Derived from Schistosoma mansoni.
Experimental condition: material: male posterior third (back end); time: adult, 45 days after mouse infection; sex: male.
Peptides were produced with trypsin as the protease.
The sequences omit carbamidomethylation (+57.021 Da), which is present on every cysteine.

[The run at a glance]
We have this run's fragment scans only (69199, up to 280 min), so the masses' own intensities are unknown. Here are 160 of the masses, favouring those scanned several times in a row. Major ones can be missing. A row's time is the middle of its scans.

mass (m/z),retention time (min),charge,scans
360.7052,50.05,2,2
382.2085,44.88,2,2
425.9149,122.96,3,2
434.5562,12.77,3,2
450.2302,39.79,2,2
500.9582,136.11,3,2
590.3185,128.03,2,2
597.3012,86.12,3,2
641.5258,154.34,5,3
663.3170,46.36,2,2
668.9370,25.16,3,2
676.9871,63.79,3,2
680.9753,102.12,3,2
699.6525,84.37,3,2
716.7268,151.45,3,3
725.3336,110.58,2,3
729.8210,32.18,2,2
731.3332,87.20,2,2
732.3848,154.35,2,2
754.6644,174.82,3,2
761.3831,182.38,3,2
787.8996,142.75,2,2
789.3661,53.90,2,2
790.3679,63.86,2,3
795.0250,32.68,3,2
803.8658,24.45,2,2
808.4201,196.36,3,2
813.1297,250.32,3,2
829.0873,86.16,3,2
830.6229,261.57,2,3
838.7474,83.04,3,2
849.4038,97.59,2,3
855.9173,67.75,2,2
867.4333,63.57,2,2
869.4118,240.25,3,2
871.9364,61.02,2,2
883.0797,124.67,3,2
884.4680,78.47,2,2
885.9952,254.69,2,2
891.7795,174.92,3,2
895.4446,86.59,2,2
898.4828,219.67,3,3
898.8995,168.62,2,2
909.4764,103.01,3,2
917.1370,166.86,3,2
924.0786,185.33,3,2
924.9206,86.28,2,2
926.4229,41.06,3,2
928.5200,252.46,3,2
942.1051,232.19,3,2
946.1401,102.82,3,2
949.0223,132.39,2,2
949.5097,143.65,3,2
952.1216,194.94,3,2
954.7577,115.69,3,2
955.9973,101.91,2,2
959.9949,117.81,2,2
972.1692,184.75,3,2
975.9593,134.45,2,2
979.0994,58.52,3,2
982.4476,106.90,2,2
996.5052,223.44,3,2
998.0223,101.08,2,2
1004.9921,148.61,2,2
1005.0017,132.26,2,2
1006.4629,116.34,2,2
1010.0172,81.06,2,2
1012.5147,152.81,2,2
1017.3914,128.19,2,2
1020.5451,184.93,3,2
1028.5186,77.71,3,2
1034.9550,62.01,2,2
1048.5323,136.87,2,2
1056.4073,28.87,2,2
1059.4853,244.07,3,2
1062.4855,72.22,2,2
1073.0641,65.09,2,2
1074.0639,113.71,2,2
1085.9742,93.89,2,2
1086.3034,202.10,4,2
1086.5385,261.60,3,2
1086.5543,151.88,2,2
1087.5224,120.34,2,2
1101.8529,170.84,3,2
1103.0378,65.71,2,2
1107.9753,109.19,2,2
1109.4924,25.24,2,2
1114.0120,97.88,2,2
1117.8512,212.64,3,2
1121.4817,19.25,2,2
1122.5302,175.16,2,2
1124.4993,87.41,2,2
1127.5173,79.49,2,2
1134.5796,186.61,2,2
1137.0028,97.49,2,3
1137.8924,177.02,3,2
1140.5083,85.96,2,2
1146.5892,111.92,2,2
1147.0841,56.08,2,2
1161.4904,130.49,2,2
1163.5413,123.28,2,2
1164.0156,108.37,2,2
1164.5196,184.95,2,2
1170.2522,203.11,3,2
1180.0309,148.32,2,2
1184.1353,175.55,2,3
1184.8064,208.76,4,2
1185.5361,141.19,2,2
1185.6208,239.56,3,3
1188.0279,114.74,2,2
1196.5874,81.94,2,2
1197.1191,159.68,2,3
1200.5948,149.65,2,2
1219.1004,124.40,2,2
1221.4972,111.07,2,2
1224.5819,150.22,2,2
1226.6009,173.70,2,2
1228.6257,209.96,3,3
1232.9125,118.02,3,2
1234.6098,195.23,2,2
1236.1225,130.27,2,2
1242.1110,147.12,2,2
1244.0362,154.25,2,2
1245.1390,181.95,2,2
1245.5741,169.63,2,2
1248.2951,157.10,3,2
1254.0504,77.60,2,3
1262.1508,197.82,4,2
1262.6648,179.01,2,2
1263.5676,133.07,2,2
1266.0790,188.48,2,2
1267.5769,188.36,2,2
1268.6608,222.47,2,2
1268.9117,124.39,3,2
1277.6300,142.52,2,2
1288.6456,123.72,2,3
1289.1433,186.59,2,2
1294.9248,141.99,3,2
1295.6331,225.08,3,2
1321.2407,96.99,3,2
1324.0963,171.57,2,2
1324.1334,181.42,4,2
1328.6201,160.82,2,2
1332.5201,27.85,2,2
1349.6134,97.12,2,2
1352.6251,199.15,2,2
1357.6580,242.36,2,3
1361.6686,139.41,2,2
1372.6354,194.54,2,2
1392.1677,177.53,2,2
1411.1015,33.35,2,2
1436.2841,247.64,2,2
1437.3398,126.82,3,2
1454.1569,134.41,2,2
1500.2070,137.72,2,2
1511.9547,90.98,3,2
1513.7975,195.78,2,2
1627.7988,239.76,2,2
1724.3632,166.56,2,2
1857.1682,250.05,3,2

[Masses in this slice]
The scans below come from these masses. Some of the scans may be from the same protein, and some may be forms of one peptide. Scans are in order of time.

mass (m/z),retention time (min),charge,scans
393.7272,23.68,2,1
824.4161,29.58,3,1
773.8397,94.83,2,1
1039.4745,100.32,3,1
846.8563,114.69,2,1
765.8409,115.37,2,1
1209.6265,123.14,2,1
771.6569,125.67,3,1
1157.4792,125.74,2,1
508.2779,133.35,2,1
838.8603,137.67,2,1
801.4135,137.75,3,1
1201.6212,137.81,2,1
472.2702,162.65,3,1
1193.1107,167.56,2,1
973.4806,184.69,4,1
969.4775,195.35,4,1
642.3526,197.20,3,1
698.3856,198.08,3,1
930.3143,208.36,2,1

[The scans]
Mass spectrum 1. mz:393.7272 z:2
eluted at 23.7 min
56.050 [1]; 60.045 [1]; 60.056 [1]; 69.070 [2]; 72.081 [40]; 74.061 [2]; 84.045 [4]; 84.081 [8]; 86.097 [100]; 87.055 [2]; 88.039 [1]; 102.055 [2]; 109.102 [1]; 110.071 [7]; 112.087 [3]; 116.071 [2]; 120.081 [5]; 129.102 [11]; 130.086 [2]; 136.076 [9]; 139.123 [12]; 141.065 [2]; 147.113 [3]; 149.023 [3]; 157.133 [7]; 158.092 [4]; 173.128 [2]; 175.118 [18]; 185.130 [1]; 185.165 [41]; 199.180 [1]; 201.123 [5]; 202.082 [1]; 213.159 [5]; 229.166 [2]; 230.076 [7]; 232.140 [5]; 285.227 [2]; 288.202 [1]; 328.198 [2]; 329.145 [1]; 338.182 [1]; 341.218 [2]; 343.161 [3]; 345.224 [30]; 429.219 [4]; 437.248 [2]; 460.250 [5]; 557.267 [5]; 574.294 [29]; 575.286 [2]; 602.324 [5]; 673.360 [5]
Possible identities:
1) LVNDIGR	very strong, 99%
Source protein: Citrate synthase (A0A3Q0KVH9)
Peak assignments: {"immonium L/I": 86.097, "a2": 185.165, "immonium V": 72.081, "y3": 345.224, "y5": 574.294, "y1": 175.118, "internal ND": 230.076, "y5-NH3": 557.267, "y6": 673.360, "b2": 213.159, "y2": 232.140, "y4": 460.250, "y1-NH3": 158.092, "immonium R-NH3": 112.087, "internal NDI": 343.161, "y3-NH3": 328.198, "immonium N": 87.055, "internal VND": 329.145, "internal ND-CO": 202.082, "immonium D": 88.039}

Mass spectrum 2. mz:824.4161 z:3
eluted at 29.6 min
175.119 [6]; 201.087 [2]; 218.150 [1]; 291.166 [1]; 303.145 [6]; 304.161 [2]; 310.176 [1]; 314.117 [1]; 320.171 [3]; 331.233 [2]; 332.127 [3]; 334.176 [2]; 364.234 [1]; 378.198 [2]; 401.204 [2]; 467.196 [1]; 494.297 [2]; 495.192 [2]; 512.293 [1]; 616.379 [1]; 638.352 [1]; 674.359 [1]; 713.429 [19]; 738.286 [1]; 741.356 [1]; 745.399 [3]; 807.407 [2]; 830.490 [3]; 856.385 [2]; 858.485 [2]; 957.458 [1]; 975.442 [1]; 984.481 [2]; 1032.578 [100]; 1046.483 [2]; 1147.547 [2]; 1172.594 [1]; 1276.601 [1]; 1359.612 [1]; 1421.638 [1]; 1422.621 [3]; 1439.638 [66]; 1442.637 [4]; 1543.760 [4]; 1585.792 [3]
Possible identities:
1) SILGNM[+15.9949]LPDAMIAYLENHPPEK via the M+2 peak	very weak, 30%
2) NLKAGDKNVIGHNTSDPYCVIR	very weak, 15%
More than one peptide fits the precursor and some of the fragments.
Source protein: J domain-containing protein (A0A5K4FCI7), if the peptide is right
Peak assignments, assuming the first: {"b7": 745.399, "y17-NH3++": 984.481, "y5++": 304.161, "b9": 957.458}

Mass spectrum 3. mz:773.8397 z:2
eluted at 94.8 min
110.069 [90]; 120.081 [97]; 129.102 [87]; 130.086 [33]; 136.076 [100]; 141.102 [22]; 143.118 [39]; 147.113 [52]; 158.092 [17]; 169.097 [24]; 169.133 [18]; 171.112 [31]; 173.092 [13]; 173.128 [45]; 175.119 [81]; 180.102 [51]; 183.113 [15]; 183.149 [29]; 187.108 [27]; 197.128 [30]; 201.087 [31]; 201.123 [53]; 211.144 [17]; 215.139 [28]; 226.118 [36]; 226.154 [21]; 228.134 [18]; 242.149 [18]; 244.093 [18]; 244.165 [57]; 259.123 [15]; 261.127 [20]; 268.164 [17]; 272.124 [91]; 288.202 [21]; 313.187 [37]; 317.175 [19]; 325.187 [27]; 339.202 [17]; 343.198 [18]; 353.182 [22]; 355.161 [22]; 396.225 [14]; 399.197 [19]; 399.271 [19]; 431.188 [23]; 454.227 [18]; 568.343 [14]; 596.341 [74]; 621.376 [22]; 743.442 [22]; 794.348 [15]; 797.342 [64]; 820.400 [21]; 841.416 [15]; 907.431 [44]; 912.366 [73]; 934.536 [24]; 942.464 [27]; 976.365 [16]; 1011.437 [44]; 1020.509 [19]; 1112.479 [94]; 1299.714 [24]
Possible identities:
1) VGDVTVDMM[+15.9949]YGGMR	very weak, 30%
2) VGDVTVDM[+15.9949]MYGGMR	very weak, 25%
The site of the modification is ambiguous.
Source protein: Citrate synthase (A0A3Q0KVH9), if the peptide is right
Peak assignments, assuming the first: {"immonium Y": 136.076, "y10-CH4SO": 1112.479, "b3": 272.124, "a2": 129.102, "y1": 175.119, "y8-CH4SO": 912.366, "y7-CH4SO": 797.342, "y9-CH4SO": 1011.437, "b4-H2O": 353.182, "b5-H2O": 454.227, "y1-NH3": 158.092, "y8": 976.365}

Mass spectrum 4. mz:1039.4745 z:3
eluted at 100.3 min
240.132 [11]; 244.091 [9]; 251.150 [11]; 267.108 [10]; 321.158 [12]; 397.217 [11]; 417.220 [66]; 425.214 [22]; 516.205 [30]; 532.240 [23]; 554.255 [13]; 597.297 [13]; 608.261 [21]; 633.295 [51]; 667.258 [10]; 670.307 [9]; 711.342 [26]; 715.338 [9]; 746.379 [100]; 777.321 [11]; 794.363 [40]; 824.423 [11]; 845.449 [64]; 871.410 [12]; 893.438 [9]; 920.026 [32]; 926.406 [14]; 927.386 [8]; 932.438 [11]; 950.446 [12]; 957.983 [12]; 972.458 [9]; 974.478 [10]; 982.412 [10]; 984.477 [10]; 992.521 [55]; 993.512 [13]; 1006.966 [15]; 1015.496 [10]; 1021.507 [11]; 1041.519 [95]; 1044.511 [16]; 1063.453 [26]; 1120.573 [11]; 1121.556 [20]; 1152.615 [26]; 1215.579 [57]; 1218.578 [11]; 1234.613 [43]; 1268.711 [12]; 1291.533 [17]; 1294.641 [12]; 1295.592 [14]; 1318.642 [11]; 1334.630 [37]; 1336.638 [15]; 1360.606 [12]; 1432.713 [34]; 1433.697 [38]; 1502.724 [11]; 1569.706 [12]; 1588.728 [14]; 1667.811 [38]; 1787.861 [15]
Possible identities: none found

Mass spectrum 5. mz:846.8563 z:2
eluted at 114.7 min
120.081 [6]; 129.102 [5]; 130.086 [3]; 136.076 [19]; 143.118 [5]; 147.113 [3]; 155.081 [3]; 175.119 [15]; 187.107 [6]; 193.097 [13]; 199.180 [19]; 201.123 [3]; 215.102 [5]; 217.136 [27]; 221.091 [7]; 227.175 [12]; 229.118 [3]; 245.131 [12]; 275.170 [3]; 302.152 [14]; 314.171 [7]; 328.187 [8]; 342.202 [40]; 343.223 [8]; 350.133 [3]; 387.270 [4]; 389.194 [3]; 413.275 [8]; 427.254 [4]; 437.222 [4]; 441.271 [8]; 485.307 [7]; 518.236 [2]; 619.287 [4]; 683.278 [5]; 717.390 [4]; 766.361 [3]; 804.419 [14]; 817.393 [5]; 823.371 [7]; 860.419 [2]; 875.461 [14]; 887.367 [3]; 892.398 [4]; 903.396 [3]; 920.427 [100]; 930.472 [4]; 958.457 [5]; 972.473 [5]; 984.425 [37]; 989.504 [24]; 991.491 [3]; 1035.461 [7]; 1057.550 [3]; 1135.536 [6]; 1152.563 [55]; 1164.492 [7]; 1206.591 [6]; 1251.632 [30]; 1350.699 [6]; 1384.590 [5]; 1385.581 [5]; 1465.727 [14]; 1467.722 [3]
Possible identities:
1) MLGYEDPGFTEM[+15.9949]MR	weak, 50%
2) MLGYEDPGFTEMM[+15.9949]R	very weak, 35%
The site of the modification is ambiguous.
Source protein: Citrate synthase (A0A3Q0KVH9)
Peak assignments, assuming the first: {"y8-CH4SO": 920.427, "y8": 984.425, "a2": 217.136, "immonium Y": 136.076, "y1": 175.119, "b3": 302.152, "b2": 245.131, "y10-CH4SO": 1164.492, "y7-CH4SO": 823.371, "immonium F": 120.081, "y5": 683.278, "y5-CH4SO": 619.287, "internal GYE": 350.133, "y3-CH4SO": 389.194, "y7": 887.367, "y4-CH4SO": 518.236}
Probable co-eluting peptide: IIDVVYNASSNELVR, 2+, precursor 846.45. Ions: b2 227.175, b3 342.202, y3 387.270, b4 441.271, y6 717.390, y7 804.419, y10 1152.563, y11 1251.632, y12 1350.699, y13 1465.727

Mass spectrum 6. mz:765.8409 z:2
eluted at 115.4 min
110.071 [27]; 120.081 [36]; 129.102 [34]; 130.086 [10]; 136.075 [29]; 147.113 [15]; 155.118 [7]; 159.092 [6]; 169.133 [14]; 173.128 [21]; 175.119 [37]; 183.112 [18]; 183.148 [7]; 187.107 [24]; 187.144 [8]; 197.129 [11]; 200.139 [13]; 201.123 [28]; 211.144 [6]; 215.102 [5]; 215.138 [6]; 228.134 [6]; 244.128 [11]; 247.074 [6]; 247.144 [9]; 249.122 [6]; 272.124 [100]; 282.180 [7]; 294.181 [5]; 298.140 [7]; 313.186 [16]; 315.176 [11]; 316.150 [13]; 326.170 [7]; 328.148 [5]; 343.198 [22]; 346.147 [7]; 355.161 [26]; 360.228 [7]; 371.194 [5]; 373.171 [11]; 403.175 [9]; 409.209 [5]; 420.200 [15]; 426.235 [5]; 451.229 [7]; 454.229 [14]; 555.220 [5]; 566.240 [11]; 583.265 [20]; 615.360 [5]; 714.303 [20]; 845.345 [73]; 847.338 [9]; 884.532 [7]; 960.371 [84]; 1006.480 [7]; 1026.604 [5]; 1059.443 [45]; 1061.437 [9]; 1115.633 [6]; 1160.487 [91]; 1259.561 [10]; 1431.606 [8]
Possible identities:
1) VGDVTVDMMYGGMR	very strong, 99%
Source protein: Citrate synthase (A0A3Q0KVH9)
Peak assignments: {"b3": 272.124, "y10": 1160.487, "y8": 960.371, "y7": 845.345, "y9": 1059.443, "y1": 175.119, "a2": 129.102, "immonium Y": 136.075, "internal VT": 201.123, "internal DV-CO": 187.107, "a4": 343.198, "internal VT-CO": 173.128, "y5": 583.265, "y6": 714.303, "internal VT-H2O": 183.112, "y4": 420.200, "b5-H2O": 454.229, "internal DVT": 316.150, "a3": 244.128, "internal GDVT": 373.171, "y5-NH3": 566.240, "y11": 1259.561, "y4-NH3": 403.175, "y13": 1431.606, "internal DVT-H2O": 298.140, "internal DM": 247.074, "b4": 371.194, "internal DV": 215.102}

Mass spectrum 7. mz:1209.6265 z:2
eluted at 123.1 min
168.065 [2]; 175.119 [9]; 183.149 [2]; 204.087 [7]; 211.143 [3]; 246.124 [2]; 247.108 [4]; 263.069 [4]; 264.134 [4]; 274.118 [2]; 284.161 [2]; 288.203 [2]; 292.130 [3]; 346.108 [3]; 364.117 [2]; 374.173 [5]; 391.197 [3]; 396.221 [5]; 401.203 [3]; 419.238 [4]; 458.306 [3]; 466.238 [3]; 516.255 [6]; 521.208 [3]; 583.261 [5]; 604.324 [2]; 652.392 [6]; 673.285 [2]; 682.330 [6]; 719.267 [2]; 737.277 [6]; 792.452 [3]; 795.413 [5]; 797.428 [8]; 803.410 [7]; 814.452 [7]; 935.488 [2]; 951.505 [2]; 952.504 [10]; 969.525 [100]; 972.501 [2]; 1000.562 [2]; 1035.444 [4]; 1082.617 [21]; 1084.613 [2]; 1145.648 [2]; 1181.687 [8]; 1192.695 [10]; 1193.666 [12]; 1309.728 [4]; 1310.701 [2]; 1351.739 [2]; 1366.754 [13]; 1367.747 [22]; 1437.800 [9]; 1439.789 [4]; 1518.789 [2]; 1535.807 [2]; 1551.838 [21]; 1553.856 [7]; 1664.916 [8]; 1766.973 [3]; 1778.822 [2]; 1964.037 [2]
Possible identities:
1) QYVM[+15.9949]DTLNAGQVIPGYGHAVLR	strong, 90%
Source protein: Citrate synthase (A0A3Q0KVH9)
Peak assignments: {"y9": 969.525, "y13 M+1": 1367.747, "y10": 1082.617, "y15": 1551.838, "y13": 1366.754, "y9-NH3": 952.504, "y1": 175.119, "y14": 1437.800, "y11": 1181.687, "y16": 1664.916, "y6": 652.392, "b6-NH3": 737.277, "internal PGYGHA": 583.261, "b3-NH3": 374.173, "internal M[+15.9949]D": 263.069, "b9-NH3": 1035.444, "a2": 264.134, "y12": 1309.728, "b2": 292.130, "internal M[+15.9949]DT-H2O": 346.108, "b4-NH3": 521.208, "internal IP": 211.143, "b3": 391.197, "y4": 458.306, "y19-CH4SO": 1964.037, "b2-H2O": 274.118, "y2": 288.203, "internal M[+15.9949]DT": 364.117, "internal IP-CO": 183.149}

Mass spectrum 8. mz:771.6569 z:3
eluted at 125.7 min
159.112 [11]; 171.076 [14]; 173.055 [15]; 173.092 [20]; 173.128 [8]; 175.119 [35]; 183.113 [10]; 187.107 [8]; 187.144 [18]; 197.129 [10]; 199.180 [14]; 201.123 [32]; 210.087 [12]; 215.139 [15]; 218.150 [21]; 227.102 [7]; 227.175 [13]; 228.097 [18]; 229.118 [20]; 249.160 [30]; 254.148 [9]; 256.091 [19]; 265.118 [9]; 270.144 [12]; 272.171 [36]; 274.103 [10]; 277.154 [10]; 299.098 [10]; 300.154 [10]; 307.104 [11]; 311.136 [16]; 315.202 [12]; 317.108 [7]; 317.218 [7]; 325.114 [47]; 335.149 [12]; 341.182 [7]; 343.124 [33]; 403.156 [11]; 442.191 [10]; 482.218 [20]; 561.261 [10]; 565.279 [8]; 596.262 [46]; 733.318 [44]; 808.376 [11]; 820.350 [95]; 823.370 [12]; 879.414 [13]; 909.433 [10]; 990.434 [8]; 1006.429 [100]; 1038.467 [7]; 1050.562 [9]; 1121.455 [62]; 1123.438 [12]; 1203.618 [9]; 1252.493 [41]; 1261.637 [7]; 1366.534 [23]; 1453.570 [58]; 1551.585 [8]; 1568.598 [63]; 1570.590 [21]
Possible identities:
1) DGTSVTAIDSNMDWSHNFCR	very strong, 99%
Source protein: Citrate synthase (A0A3Q0KVH9)
Peak assignments: {"y7": 1006.429, "y6": 820.350, "y12": 1568.598, "y8": 1121.455, "y11": 1453.570, "y4": 596.262, "y5": 733.318, "y9": 1252.493, "y1": 175.119, "b4-H2O": 343.124, "internal VT": 201.123, "y10": 1366.534, "internal TA": 173.092, "internal ID": 229.118, "y3": 482.218, "b3-H2O": 256.091, "b2": 173.055, "y2": 335.149, "internal SV-CO": 159.112, "internal DSN-H2O": 299.098, "internal AID": 300.154, "internal VT-H2O": 183.113, "b5-H2O": 442.191, "b3": 274.103, "y12-NH3": 1551.585, "internal SV": 187.107, "internal VT-CO": 173.128, "internal DSN": 317.108}

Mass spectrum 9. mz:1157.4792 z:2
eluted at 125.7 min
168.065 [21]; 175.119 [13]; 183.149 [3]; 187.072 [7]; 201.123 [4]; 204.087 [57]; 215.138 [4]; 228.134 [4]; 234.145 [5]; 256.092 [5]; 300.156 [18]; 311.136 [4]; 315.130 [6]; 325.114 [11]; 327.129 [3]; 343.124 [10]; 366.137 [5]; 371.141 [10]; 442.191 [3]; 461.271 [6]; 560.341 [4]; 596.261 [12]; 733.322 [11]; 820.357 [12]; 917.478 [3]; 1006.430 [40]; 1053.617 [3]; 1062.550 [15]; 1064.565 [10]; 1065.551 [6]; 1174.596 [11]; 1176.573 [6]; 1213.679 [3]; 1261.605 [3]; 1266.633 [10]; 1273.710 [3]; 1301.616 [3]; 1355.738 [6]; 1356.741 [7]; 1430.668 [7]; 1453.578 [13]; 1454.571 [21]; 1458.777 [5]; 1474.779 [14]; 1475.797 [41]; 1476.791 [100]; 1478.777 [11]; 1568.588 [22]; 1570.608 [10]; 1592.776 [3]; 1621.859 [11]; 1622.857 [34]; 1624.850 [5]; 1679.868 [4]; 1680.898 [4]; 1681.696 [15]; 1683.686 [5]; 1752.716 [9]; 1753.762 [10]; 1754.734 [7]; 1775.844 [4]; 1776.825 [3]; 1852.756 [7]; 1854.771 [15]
Possible identities:
1) DGTSVTAIDSNMDWSHNFCR via the M+1 peak	weak, 40%
Source protein: Citrate synthase (A0A3Q0KVH9), if the peptide is right
Peak assignments: {"y7": 1006.430, "y12": 1568.588, "y11 M+1": 1454.571, "internal AID": 300.156, "y13": 1681.696, "y11": 1453.578, "y1": 175.119, "y6": 820.357, "y4": 596.261, "y5": 733.322, "b4-H2O": 343.124, "y14": 1752.716, "b3-H2O": 256.092, "b5-H2O": 442.191}

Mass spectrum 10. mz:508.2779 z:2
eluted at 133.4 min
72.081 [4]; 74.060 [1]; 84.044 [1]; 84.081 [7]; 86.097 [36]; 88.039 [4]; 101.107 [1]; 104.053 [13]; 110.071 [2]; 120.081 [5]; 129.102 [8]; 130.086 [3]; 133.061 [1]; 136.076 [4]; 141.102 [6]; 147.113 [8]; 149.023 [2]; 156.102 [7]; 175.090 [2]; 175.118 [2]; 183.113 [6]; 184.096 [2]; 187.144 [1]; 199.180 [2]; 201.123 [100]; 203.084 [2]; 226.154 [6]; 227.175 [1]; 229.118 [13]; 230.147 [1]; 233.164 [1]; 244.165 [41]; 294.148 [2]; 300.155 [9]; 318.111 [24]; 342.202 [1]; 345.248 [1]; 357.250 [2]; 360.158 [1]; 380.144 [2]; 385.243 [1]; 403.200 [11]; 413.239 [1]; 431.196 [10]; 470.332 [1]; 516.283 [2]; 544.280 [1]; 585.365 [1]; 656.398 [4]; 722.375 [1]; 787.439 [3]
Possible identities:
1) DIMADLIPK	very strong, 99%
Source protein: Citrate synthase (A0A3Q0KVH9)
Peak assignments: {"a2": 201.123, "y2": 244.165, "immonium L/I": 86.097, "internal MAD": 318.111, "b2": 229.118, "immonium M": 104.053, "a4": 403.200, "b4": 431.196, "internal ADL": 300.155, "y1-H2O": 129.102, "y1": 147.113, "immonium K-NH3": 84.081, "y2-H2O": 226.154, "y6": 656.398, "a1": 88.039, "y1-NH3": 130.086, "y7": 787.439, "internal MA-CO": 175.090, "y3": 357.250, "internal MA": 203.084, "internal LI-CO": 199.180, "internal ADLI": 413.239, "immonium K": 101.107, "internal DLI": 342.202, "b3": 360.158, "internal LI": 227.175, "y5": 585.365, "y4": 470.332}

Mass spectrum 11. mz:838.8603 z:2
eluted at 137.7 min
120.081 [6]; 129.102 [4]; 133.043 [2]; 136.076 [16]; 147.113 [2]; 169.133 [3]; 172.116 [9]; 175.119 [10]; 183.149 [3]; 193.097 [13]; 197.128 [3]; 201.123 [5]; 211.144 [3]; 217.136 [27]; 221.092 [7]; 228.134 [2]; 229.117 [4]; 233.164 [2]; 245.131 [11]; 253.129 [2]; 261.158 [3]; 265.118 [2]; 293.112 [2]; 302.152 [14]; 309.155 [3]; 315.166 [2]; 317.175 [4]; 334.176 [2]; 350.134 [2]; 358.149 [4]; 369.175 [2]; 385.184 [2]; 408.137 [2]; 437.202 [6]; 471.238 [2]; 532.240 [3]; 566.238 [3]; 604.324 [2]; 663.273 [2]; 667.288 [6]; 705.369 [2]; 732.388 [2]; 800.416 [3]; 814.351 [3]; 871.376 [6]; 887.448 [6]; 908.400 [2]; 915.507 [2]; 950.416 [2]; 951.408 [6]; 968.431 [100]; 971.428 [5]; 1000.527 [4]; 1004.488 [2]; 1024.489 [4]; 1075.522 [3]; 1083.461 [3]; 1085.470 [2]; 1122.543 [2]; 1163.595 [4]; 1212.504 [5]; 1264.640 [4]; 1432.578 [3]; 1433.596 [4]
Possible identities:
1) MLGYEDPGFTEMMR	very strong, 99%
Source protein: Citrate synthase (A0A3Q0KVH9)
Peak assignments: {"y8": 968.431, "a2": 217.136, "immonium Y": 136.076, "b3": 302.152, "internal GY-CO": 193.097, "b2": 245.131, "y1": 175.119, "internal GY": 221.092, "y7": 871.376, "y3": 437.202, "y5": 667.288, "y8-NH3": 951.408, "immonium F": 120.081, "y10": 1212.504, "y6": 814.351, "y12": 1432.578, "y9": 1083.461, "internal PGFTE": 532.240, "y4": 566.238, "internal GYE": 350.134, "internal YE": 293.112, "y8-H2O": 950.416, "internal YE-CO": 265.118, "internal YED": 408.137, "internal LGY": 334.176}

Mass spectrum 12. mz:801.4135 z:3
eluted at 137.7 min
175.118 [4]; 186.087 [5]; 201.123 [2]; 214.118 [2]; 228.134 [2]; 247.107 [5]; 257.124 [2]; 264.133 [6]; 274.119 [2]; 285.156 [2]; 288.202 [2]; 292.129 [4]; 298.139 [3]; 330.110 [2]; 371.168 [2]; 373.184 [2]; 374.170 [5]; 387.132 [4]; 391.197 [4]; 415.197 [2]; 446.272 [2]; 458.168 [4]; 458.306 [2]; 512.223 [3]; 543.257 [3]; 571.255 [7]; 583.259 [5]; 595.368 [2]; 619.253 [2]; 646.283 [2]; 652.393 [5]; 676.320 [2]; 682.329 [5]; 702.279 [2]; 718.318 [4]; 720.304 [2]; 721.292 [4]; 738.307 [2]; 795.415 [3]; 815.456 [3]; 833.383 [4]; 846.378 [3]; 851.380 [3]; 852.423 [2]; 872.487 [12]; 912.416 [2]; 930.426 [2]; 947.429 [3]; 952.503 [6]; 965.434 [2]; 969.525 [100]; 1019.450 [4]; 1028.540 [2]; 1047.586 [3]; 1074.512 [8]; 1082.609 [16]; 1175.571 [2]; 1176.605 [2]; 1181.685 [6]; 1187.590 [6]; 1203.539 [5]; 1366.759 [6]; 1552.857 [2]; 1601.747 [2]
Against scan 7, the neutral mass is about 16.02 Da lighter. Shared peaks include scan 7's y1, y2, y4, y6, y9, y10, y11 and y13.
Possible identities:
1) QYVMDTLNAGQVIPGYGHAVLR	very strong, 99%
Source protein: Citrate synthase (A0A3Q0KVH9)
Peak assignments: {"y9": 969.525, "y10": 1082.609, "y8": 872.487, "y11": 1181.685, "a2": 264.133, "y13": 1366.759, "y9-NH3": 952.503, "b11-H2O": 1203.539, "internal PGYGHA": 583.259, "y6": 652.393, "b3-NH3": 374.170, "internal NA": 186.087, "b3": 391.197, "b7-H2O": 833.383, "y1": 175.118, "b2": 292.129, "b6-NH3": 721.292, "b9-NH3": 1019.450, "prec-H2O+++": 795.415, "b8-H2O": 947.429, "y7": 815.456, "internal PGYGH": 512.223, "y4": 458.306, "b6-H2O": 720.304, "b5-H2O": 619.253, "y5": 595.368, "b2-H2O": 274.119, "internal GQV": 285.156, "internal AGQ": 257.124, "b8": 965.434, "b6": 738.307, "internal NAGQ": 371.168, "y2": 288.202, "internal LN": 228.134, "b3-H2O": 373.184}

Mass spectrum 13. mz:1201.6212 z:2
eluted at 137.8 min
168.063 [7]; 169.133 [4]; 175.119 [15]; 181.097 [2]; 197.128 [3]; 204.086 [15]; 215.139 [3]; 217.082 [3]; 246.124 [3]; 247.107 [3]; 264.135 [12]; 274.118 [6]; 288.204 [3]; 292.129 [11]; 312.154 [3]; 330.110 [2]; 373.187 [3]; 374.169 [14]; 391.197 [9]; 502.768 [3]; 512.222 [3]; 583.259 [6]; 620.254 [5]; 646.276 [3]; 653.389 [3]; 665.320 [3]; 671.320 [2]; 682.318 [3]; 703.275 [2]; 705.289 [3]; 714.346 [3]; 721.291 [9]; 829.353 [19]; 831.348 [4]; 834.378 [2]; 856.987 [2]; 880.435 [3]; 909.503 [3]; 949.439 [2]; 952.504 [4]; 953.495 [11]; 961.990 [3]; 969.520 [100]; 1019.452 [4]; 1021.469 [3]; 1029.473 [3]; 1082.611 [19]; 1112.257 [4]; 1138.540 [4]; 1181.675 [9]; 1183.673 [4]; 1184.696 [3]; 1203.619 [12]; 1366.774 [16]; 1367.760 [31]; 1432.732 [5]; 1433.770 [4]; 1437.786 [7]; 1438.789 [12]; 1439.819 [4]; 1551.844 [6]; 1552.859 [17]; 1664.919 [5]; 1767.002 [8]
The same neutral mass as scan 12, at another charge and at about the same time. Recurring here: scan 12's b2, b3, y1, y2, y9, y10, y11 and y13.
Possible identities:
1) QYVMDTLNAGQVIPGYGHAVLR	very strong, 99%
Source protein: Citrate synthase (A0A3Q0KVH9)
Peak assignments: {"y9": 969.520, "y10": 1082.611, "y13": 1366.774, "y1": 175.119, "b3-NH3": 374.169, "a2": 264.135, "b2": 292.129, "b3": 391.197, "y11": 1181.675, "b6-NH3": 721.291, "y14": 1437.786, "y15": 1551.844, "internal PGYGHA": 583.259, "b2-H2O": 274.118, "y16": 1664.919, "b9-NH3": 1019.452, "y9-NH3": 952.504, "internal TL": 215.139, "internal PGYGH": 512.222, "y2": 288.204, "b3-H2O": 373.187, "internal TL-H2O": 197.128, "internal DT": 217.082, "b7-NH3": 834.378}

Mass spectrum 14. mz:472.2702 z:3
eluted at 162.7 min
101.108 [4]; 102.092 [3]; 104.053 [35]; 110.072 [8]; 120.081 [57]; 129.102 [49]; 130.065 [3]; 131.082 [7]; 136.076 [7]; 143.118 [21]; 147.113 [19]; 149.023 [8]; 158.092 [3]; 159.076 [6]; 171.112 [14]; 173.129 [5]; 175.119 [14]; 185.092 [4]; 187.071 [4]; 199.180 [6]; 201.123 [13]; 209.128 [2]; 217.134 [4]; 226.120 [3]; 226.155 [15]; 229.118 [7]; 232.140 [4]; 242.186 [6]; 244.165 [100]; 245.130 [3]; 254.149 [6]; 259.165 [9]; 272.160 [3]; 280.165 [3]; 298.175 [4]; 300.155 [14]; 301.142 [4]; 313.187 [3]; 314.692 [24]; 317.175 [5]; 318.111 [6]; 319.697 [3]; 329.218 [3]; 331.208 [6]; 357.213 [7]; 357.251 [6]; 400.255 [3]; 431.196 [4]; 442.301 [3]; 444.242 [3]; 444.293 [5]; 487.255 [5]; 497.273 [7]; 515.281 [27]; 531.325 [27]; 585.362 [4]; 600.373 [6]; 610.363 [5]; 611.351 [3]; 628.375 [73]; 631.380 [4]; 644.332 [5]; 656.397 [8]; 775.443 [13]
Compared with scan 10, this peptide measures about 399.25 Da heavier. Shared peaks include scan 10's y1, y2, y3, y5 and y6. Shifted by that mass: scan 10's b2 to 628.375 (b6 here).
Possible identities:
1) ASLKDIMADLIPK	very strong, 99%
Source protein: Citrate synthase (A0A3Q0KVH9)
Peak assignments: {"y2": 244.165, "b6": 628.375, "y1-H2O": 129.102, "immonium M": 104.053, "b5": 515.281, "b6++": 314.692, "y1": 147.113, "y2-H2O": 226.155, "internal ADL": 300.155, "internal SL": 201.123, "y6": 656.397, "internal DI": 229.118, "internal LKD": 357.213, "a2": 131.082, "b5-H2O": 497.273, "internal LK": 242.186, "b2": 159.076, "a6": 600.373, "y3": 357.251, "internal MAD": 318.111, "b3-H2O": 254.149, "b6-H2O": 610.363, "internal SL-CO": 173.129, "internal DIMA": 431.196, "y5": 585.362, "internal AD": 187.071, "immonium K": 101.108, "internal SLKD": 444.242, "internal IM": 245.130, "y6-H2O++": 319.697, "b3": 272.160, "b4": 400.255, "internal SLK": 329.218}

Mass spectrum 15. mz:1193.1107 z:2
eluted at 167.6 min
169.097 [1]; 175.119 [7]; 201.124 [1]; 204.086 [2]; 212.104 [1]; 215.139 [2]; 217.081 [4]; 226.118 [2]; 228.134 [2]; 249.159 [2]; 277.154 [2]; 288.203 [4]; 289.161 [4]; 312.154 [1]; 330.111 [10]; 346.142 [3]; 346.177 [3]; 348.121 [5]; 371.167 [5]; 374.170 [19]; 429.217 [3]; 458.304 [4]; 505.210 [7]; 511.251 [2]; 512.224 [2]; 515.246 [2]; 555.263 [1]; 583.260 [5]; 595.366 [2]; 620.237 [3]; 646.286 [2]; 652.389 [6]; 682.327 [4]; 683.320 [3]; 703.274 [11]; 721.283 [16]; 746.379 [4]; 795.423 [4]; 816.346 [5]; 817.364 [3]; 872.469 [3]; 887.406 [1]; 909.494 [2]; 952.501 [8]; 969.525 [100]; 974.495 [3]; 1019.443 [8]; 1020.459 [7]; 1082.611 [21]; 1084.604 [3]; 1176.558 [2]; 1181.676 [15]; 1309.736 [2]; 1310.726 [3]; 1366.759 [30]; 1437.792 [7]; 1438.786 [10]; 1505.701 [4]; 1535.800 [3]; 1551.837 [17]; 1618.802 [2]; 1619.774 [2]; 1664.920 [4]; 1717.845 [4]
Against scan 12, this peptide measures about 17.01 Da lighter. Shared peaks include scan 12's y4, y5, y6, y8, y9, y10, y11 and y13. Shifted by that mass: scan 12's b6 to 721.283.
Possible identities:
1) [-17.0265]-QYVMDTLNAGQVIPGYGHAVLR	strong, 90%
Source protein: Citrate synthase (A0A3Q0KVH9)
Peak assignments: {"y9": 969.525, "y13": 1366.759, "y10": 1082.611, "b3": 374.170, "y15": 1551.837, "b6": 721.283, "y11": 1181.676, "b6-H2O": 703.274, "internal MDT-H2O": 330.111, "y14 M+1": 1438.786, "b9": 1019.443, "y9-NH3": 952.501, "y14": 1437.792, "y1": 175.119, "b4": 505.210, "y6": 652.389, "internal PGYGHA": 583.260, "internal MDT": 348.121, "internal NAGQ": 371.167, "internal DT": 217.081, "y16": 1664.920, "y4": 458.304, "y2": 288.203, "a3": 346.177, "internal VMD": 346.142, "b5": 620.237, "y8": 872.469, "internal PGYGH": 512.224, "y12": 1309.736, "internal TL": 215.139, "internal LN": 228.134, "y5": 595.366}

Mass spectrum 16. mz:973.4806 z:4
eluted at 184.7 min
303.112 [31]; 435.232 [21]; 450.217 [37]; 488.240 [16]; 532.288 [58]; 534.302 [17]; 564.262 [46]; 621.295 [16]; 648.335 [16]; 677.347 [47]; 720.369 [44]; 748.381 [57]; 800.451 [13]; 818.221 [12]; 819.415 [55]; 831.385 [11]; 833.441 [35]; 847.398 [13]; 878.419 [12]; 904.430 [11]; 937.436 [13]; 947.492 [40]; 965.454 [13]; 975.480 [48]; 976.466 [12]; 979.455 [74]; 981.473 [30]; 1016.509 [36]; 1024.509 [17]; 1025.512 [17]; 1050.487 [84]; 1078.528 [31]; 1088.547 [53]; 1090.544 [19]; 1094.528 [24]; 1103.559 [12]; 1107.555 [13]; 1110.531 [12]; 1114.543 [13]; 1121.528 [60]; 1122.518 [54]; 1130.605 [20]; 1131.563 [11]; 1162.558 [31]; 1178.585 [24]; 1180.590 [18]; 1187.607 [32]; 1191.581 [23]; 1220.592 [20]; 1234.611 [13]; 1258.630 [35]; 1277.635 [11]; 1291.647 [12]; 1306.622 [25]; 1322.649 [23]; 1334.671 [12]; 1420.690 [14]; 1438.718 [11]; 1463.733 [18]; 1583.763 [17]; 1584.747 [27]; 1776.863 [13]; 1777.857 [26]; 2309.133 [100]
Possible identities:
1) ADLPSHVLNMLDNFPPSLHPM[+15.9949]SQLVAACAALNSESK	moderate, 75%
2) ADLPSHVLNM[+15.9949]LDNFPPSLHPMSQLVAACAALNSESK	very weak, 20%
The site of the modification is ambiguous.
Source protein: Citrate synthase (A0A3Q0KVH9)
Peak assignments, assuming the first: {"y10": 1050.487, "y9": 979.455, "y11": 1121.528, "internal PPSLH": 532.288, "y7": 748.381, "y8": 819.415, "y6": 677.347, "y5": 564.262, "b7": 720.369, "b9": 947.492, "y4": 450.217, "b8": 833.441, "b10": 1078.528, "y22++": 1162.558, "internal AAC": 303.112, "b12": 1306.622, "internal LPSH": 435.232, "y12": 1220.592, "internal PSHVL": 534.302, "b6": 621.295, "b13": 1420.690, "y18++": 965.454}

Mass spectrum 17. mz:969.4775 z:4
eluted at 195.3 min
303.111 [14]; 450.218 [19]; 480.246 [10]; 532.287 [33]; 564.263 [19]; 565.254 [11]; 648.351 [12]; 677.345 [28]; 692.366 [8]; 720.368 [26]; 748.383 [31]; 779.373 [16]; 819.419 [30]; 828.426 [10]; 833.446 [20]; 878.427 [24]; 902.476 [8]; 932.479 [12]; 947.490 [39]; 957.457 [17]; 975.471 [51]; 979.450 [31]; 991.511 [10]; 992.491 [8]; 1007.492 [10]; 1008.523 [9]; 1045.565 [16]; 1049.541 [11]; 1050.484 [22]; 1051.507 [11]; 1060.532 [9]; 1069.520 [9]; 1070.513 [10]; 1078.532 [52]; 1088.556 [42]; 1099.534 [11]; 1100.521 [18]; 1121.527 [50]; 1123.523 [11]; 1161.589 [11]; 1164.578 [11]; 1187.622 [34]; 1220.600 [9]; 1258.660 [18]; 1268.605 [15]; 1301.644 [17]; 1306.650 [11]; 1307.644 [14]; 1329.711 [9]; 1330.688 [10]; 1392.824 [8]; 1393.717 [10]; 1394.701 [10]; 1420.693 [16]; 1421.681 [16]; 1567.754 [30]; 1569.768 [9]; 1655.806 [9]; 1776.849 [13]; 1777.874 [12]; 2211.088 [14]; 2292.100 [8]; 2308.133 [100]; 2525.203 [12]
Possible identities:
1) ADLPSHVLNMLDNFPPSLHPMSQLVAACAALNSESK	very strong, 99%
Source protein: Citrate synthase (A0A3Q0KVH9)
Peak assignments: {"y22": 2308.133, "b10": 1078.532, "y11": 1121.527, "b9": 947.490, "internal PPSLH": 532.287, "y7": 748.383, "y9": 979.450, "b14": 1567.754, "y8": 819.419, "y6": 677.345, "b7": 720.368, "y10": 1050.484, "b8": 833.446, "y5": 564.263, "y4": 450.218, "y18++": 957.457, "b13": 1420.693, "y35+++": 1268.605, "b12 M+1": 1307.644, "y21": 2211.088, "internal AAC": 303.111, "y17": 1776.849, "b23-NH3": 2525.203, "b12": 1306.650, "y12": 1220.600, "b10-H2O": 1060.532, "y29-NH3++": 1569.768, "a7": 692.366}

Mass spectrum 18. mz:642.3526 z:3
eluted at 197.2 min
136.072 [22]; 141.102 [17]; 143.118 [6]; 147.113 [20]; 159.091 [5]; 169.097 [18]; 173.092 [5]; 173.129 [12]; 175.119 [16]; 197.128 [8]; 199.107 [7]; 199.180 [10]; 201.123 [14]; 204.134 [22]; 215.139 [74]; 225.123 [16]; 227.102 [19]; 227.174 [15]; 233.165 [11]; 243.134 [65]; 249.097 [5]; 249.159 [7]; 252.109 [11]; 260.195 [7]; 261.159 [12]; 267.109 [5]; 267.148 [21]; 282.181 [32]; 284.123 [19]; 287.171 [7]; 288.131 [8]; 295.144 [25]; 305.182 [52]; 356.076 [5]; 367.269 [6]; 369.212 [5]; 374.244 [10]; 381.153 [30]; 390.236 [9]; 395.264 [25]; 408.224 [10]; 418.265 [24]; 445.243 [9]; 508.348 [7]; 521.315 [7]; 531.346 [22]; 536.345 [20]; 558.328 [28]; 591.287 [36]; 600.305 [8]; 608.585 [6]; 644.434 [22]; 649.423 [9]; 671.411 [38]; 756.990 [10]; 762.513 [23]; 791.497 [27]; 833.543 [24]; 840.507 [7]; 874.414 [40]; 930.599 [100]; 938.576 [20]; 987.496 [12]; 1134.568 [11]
Possible identities:
1) GGHEPLPEGIFFLLLTGK	very strong, 99%
Source protein: Citrate synthase (A0A3Q0KVH9)
Peak assignments: {"y3": 305.182, "b9": 874.414, "b6": 591.287, "b4": 381.153, "y7": 791.497, "y4": 418.265, "y6": 644.434, "y5": 531.346, "y2": 204.134, "y8": 938.576, "y1": 147.113, "internal PEG": 284.123, "y4-NH3++": 201.123, "b10": 987.496, "b3": 252.109, "b11": 1134.568, "internal FLL": 374.244, "internal IFFL": 521.315, "y3-H2O": 287.171}

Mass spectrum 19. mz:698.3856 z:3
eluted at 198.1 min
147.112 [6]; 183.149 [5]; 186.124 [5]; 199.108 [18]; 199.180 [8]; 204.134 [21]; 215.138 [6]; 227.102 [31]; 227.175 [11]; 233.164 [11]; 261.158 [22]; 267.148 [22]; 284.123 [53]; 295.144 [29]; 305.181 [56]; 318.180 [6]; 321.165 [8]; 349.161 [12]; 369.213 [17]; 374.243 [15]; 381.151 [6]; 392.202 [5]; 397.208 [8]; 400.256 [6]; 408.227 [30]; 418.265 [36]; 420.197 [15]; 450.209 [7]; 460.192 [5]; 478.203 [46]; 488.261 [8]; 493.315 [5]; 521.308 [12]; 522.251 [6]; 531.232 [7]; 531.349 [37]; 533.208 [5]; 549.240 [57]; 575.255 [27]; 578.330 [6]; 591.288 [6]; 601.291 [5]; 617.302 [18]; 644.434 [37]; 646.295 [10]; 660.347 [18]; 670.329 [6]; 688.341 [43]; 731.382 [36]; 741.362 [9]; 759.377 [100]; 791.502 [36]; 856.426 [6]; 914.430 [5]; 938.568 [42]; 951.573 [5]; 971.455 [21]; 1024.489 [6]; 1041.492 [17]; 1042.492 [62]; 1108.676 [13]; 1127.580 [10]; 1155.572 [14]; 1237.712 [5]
Compared with scan 18, this peptide measures about 168.10 Da heavier. The peaks in common include scan 18's y1, y2, y3, y4, y5, y6, y7 and y8. Moved by the same mass: scan 18's b3 to 420.197 (b5 here), b4 to 549.240 (b6 here), b6 to 759.377 (b8 here), b9 to 1042.492 (b11 here), b10 to 1155.572 (b12 here).
Possible identities:
1) APGGHEPLPEGIFFLLLTGK	very strong, 99%
Source protein: Citrate synthase (A0A3Q0KVH9)
Peak assignments: {"b8": 759.377, "b11": 1042.492, "b6": 549.240, "y3": 305.181, "internal PEG": 284.123, "internal PGGHE": 478.203, "y8": 938.568, "y6": 644.434, "y5": 531.349, "y7": 791.502, "y4": 418.265, "a8": 731.382, "internal EP": 227.102, "internal IFF": 408.227, "internal FF": 295.144, "internal PGGHEP": 575.255, "internal IF": 261.158, "internal FF-CO": 267.148, "y2": 204.134, "internal EP-CO": 199.108, "b5": 420.197, "internal FLL": 374.243, "b12": 1155.572, "y10": 1108.676, "internal PGGH": 349.161, "internal IFFL": 521.308, "internal LL": 227.175, "internal IF-CO": 233.164, "b7": 646.295, "a12": 1127.580, "b8-H2O": 741.362, "internal LPEG": 397.208, "internal LL-CO": 199.180, "b6-H2O": 531.232, "y4-H2O": 400.256, "b9": 856.426, "y1": 147.112, "internal GIF": 318.180, "internal GGHE": 381.151, "b11-H2O": 1024.489, "internal LT": 215.138, "y2-H2O": 186.124, "a5": 392.202, "y11": 1237.712}

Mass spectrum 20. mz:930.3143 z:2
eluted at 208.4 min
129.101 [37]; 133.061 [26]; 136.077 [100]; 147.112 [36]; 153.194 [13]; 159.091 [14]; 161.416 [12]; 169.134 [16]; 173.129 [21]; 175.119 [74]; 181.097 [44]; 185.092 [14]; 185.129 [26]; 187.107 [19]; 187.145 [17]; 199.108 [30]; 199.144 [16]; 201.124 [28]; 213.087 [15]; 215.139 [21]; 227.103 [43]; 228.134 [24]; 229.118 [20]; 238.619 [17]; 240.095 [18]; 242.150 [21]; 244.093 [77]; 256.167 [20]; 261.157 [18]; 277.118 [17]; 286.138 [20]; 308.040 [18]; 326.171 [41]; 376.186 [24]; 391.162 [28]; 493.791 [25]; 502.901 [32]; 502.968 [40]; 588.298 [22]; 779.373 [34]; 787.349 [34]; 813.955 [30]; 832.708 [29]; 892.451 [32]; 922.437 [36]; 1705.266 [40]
Possible identities: no confident match

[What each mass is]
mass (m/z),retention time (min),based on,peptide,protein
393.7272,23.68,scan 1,LVNDIGR,Citrate synthase (A0A3Q0KVH9)
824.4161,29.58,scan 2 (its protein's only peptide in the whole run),SILGNM[+15.9949]LPDAMIAYLENHPPEK via the M+2 peak (only a guess),"J domain-containing protein (A0A5K4FCI7), if the peptide is right (rests on one peptide)"
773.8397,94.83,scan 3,VGDVTVDMM[+15.9949]YGGMR (only a guess),"Citrate synthase (A0A3Q0KVH9), if the peptide is right"
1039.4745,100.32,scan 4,unknown,-
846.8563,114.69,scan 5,MLGYEDPGFTEM[+15.9949]MR (site uncertain),Citrate synthase (A0A3Q0KVH9)
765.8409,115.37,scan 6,VGDVTVDMMYGGMR,Citrate synthase (A0A3Q0KVH9)
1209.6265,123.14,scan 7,QYVM[+15.9949]DTLNAGQVIPGYGHAVLR,Citrate synthase (A0A3Q0KVH9)
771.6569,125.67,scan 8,DGTSVTAIDSNMDWSHNFCR,Citrate synthase (A0A3Q0KVH9)
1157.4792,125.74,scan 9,DGTSVTAIDSNMDWSHNFCR via the M+1 peak (only a guess),"Citrate synthase (A0A3Q0KVH9), if the peptide is right"
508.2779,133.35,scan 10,DIMADLIPK,Citrate synthase (A0A3Q0KVH9)
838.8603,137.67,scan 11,MLGYEDPGFTEMMR,Citrate synthase (A0A3Q0KVH9)
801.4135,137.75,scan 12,QYVMDTLNAGQVIPGYGHAVLR,Citrate synthase (A0A3Q0KVH9)
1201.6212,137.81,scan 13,QYVMDTLNAGQVIPGYGHAVLR,Citrate synthase (A0A3Q0KVH9)
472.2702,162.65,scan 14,ASLKDIMADLIPK,Citrate synthase (A0A3Q0KVH9)
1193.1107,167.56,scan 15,[-17.0265]-QYVMDTLNAGQVIPGYGHAVLR,Citrate synthase (A0A3Q0KVH9)
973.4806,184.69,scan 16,ADLPSHVLNMLDNFPPSLHPM[+15.9949]SQLVAACAALNSESK (site uncertain),Citrate synthase (A0A3Q0KVH9)
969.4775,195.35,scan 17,ADLPSHVLNMLDNFPPSLHPMSQLVAACAALNSESK,Citrate synthase (A0A3Q0KVH9)
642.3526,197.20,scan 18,GGHEPLPEGIFFLLLTGK,Citrate synthase (A0A3Q0KVH9)
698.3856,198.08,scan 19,APGGHEPLPEGIFFLLLTGK,Citrate synthase (A0A3Q0KVH9)
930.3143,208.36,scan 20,unknown,-

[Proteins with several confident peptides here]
- Scans 1, 5, 6, 7, 8, 10, 11, 12, 13, 14, 15, 16, 17, 18 and 19: 10 peptides of Citrate synthase (A0A3Q0KVH9). These scans cover residues 32-44, 61-74, 109-128, 146-181, 224-257, 331-352 and 461-467 of its 470 residues. Scans 3 and 9 may belong here too.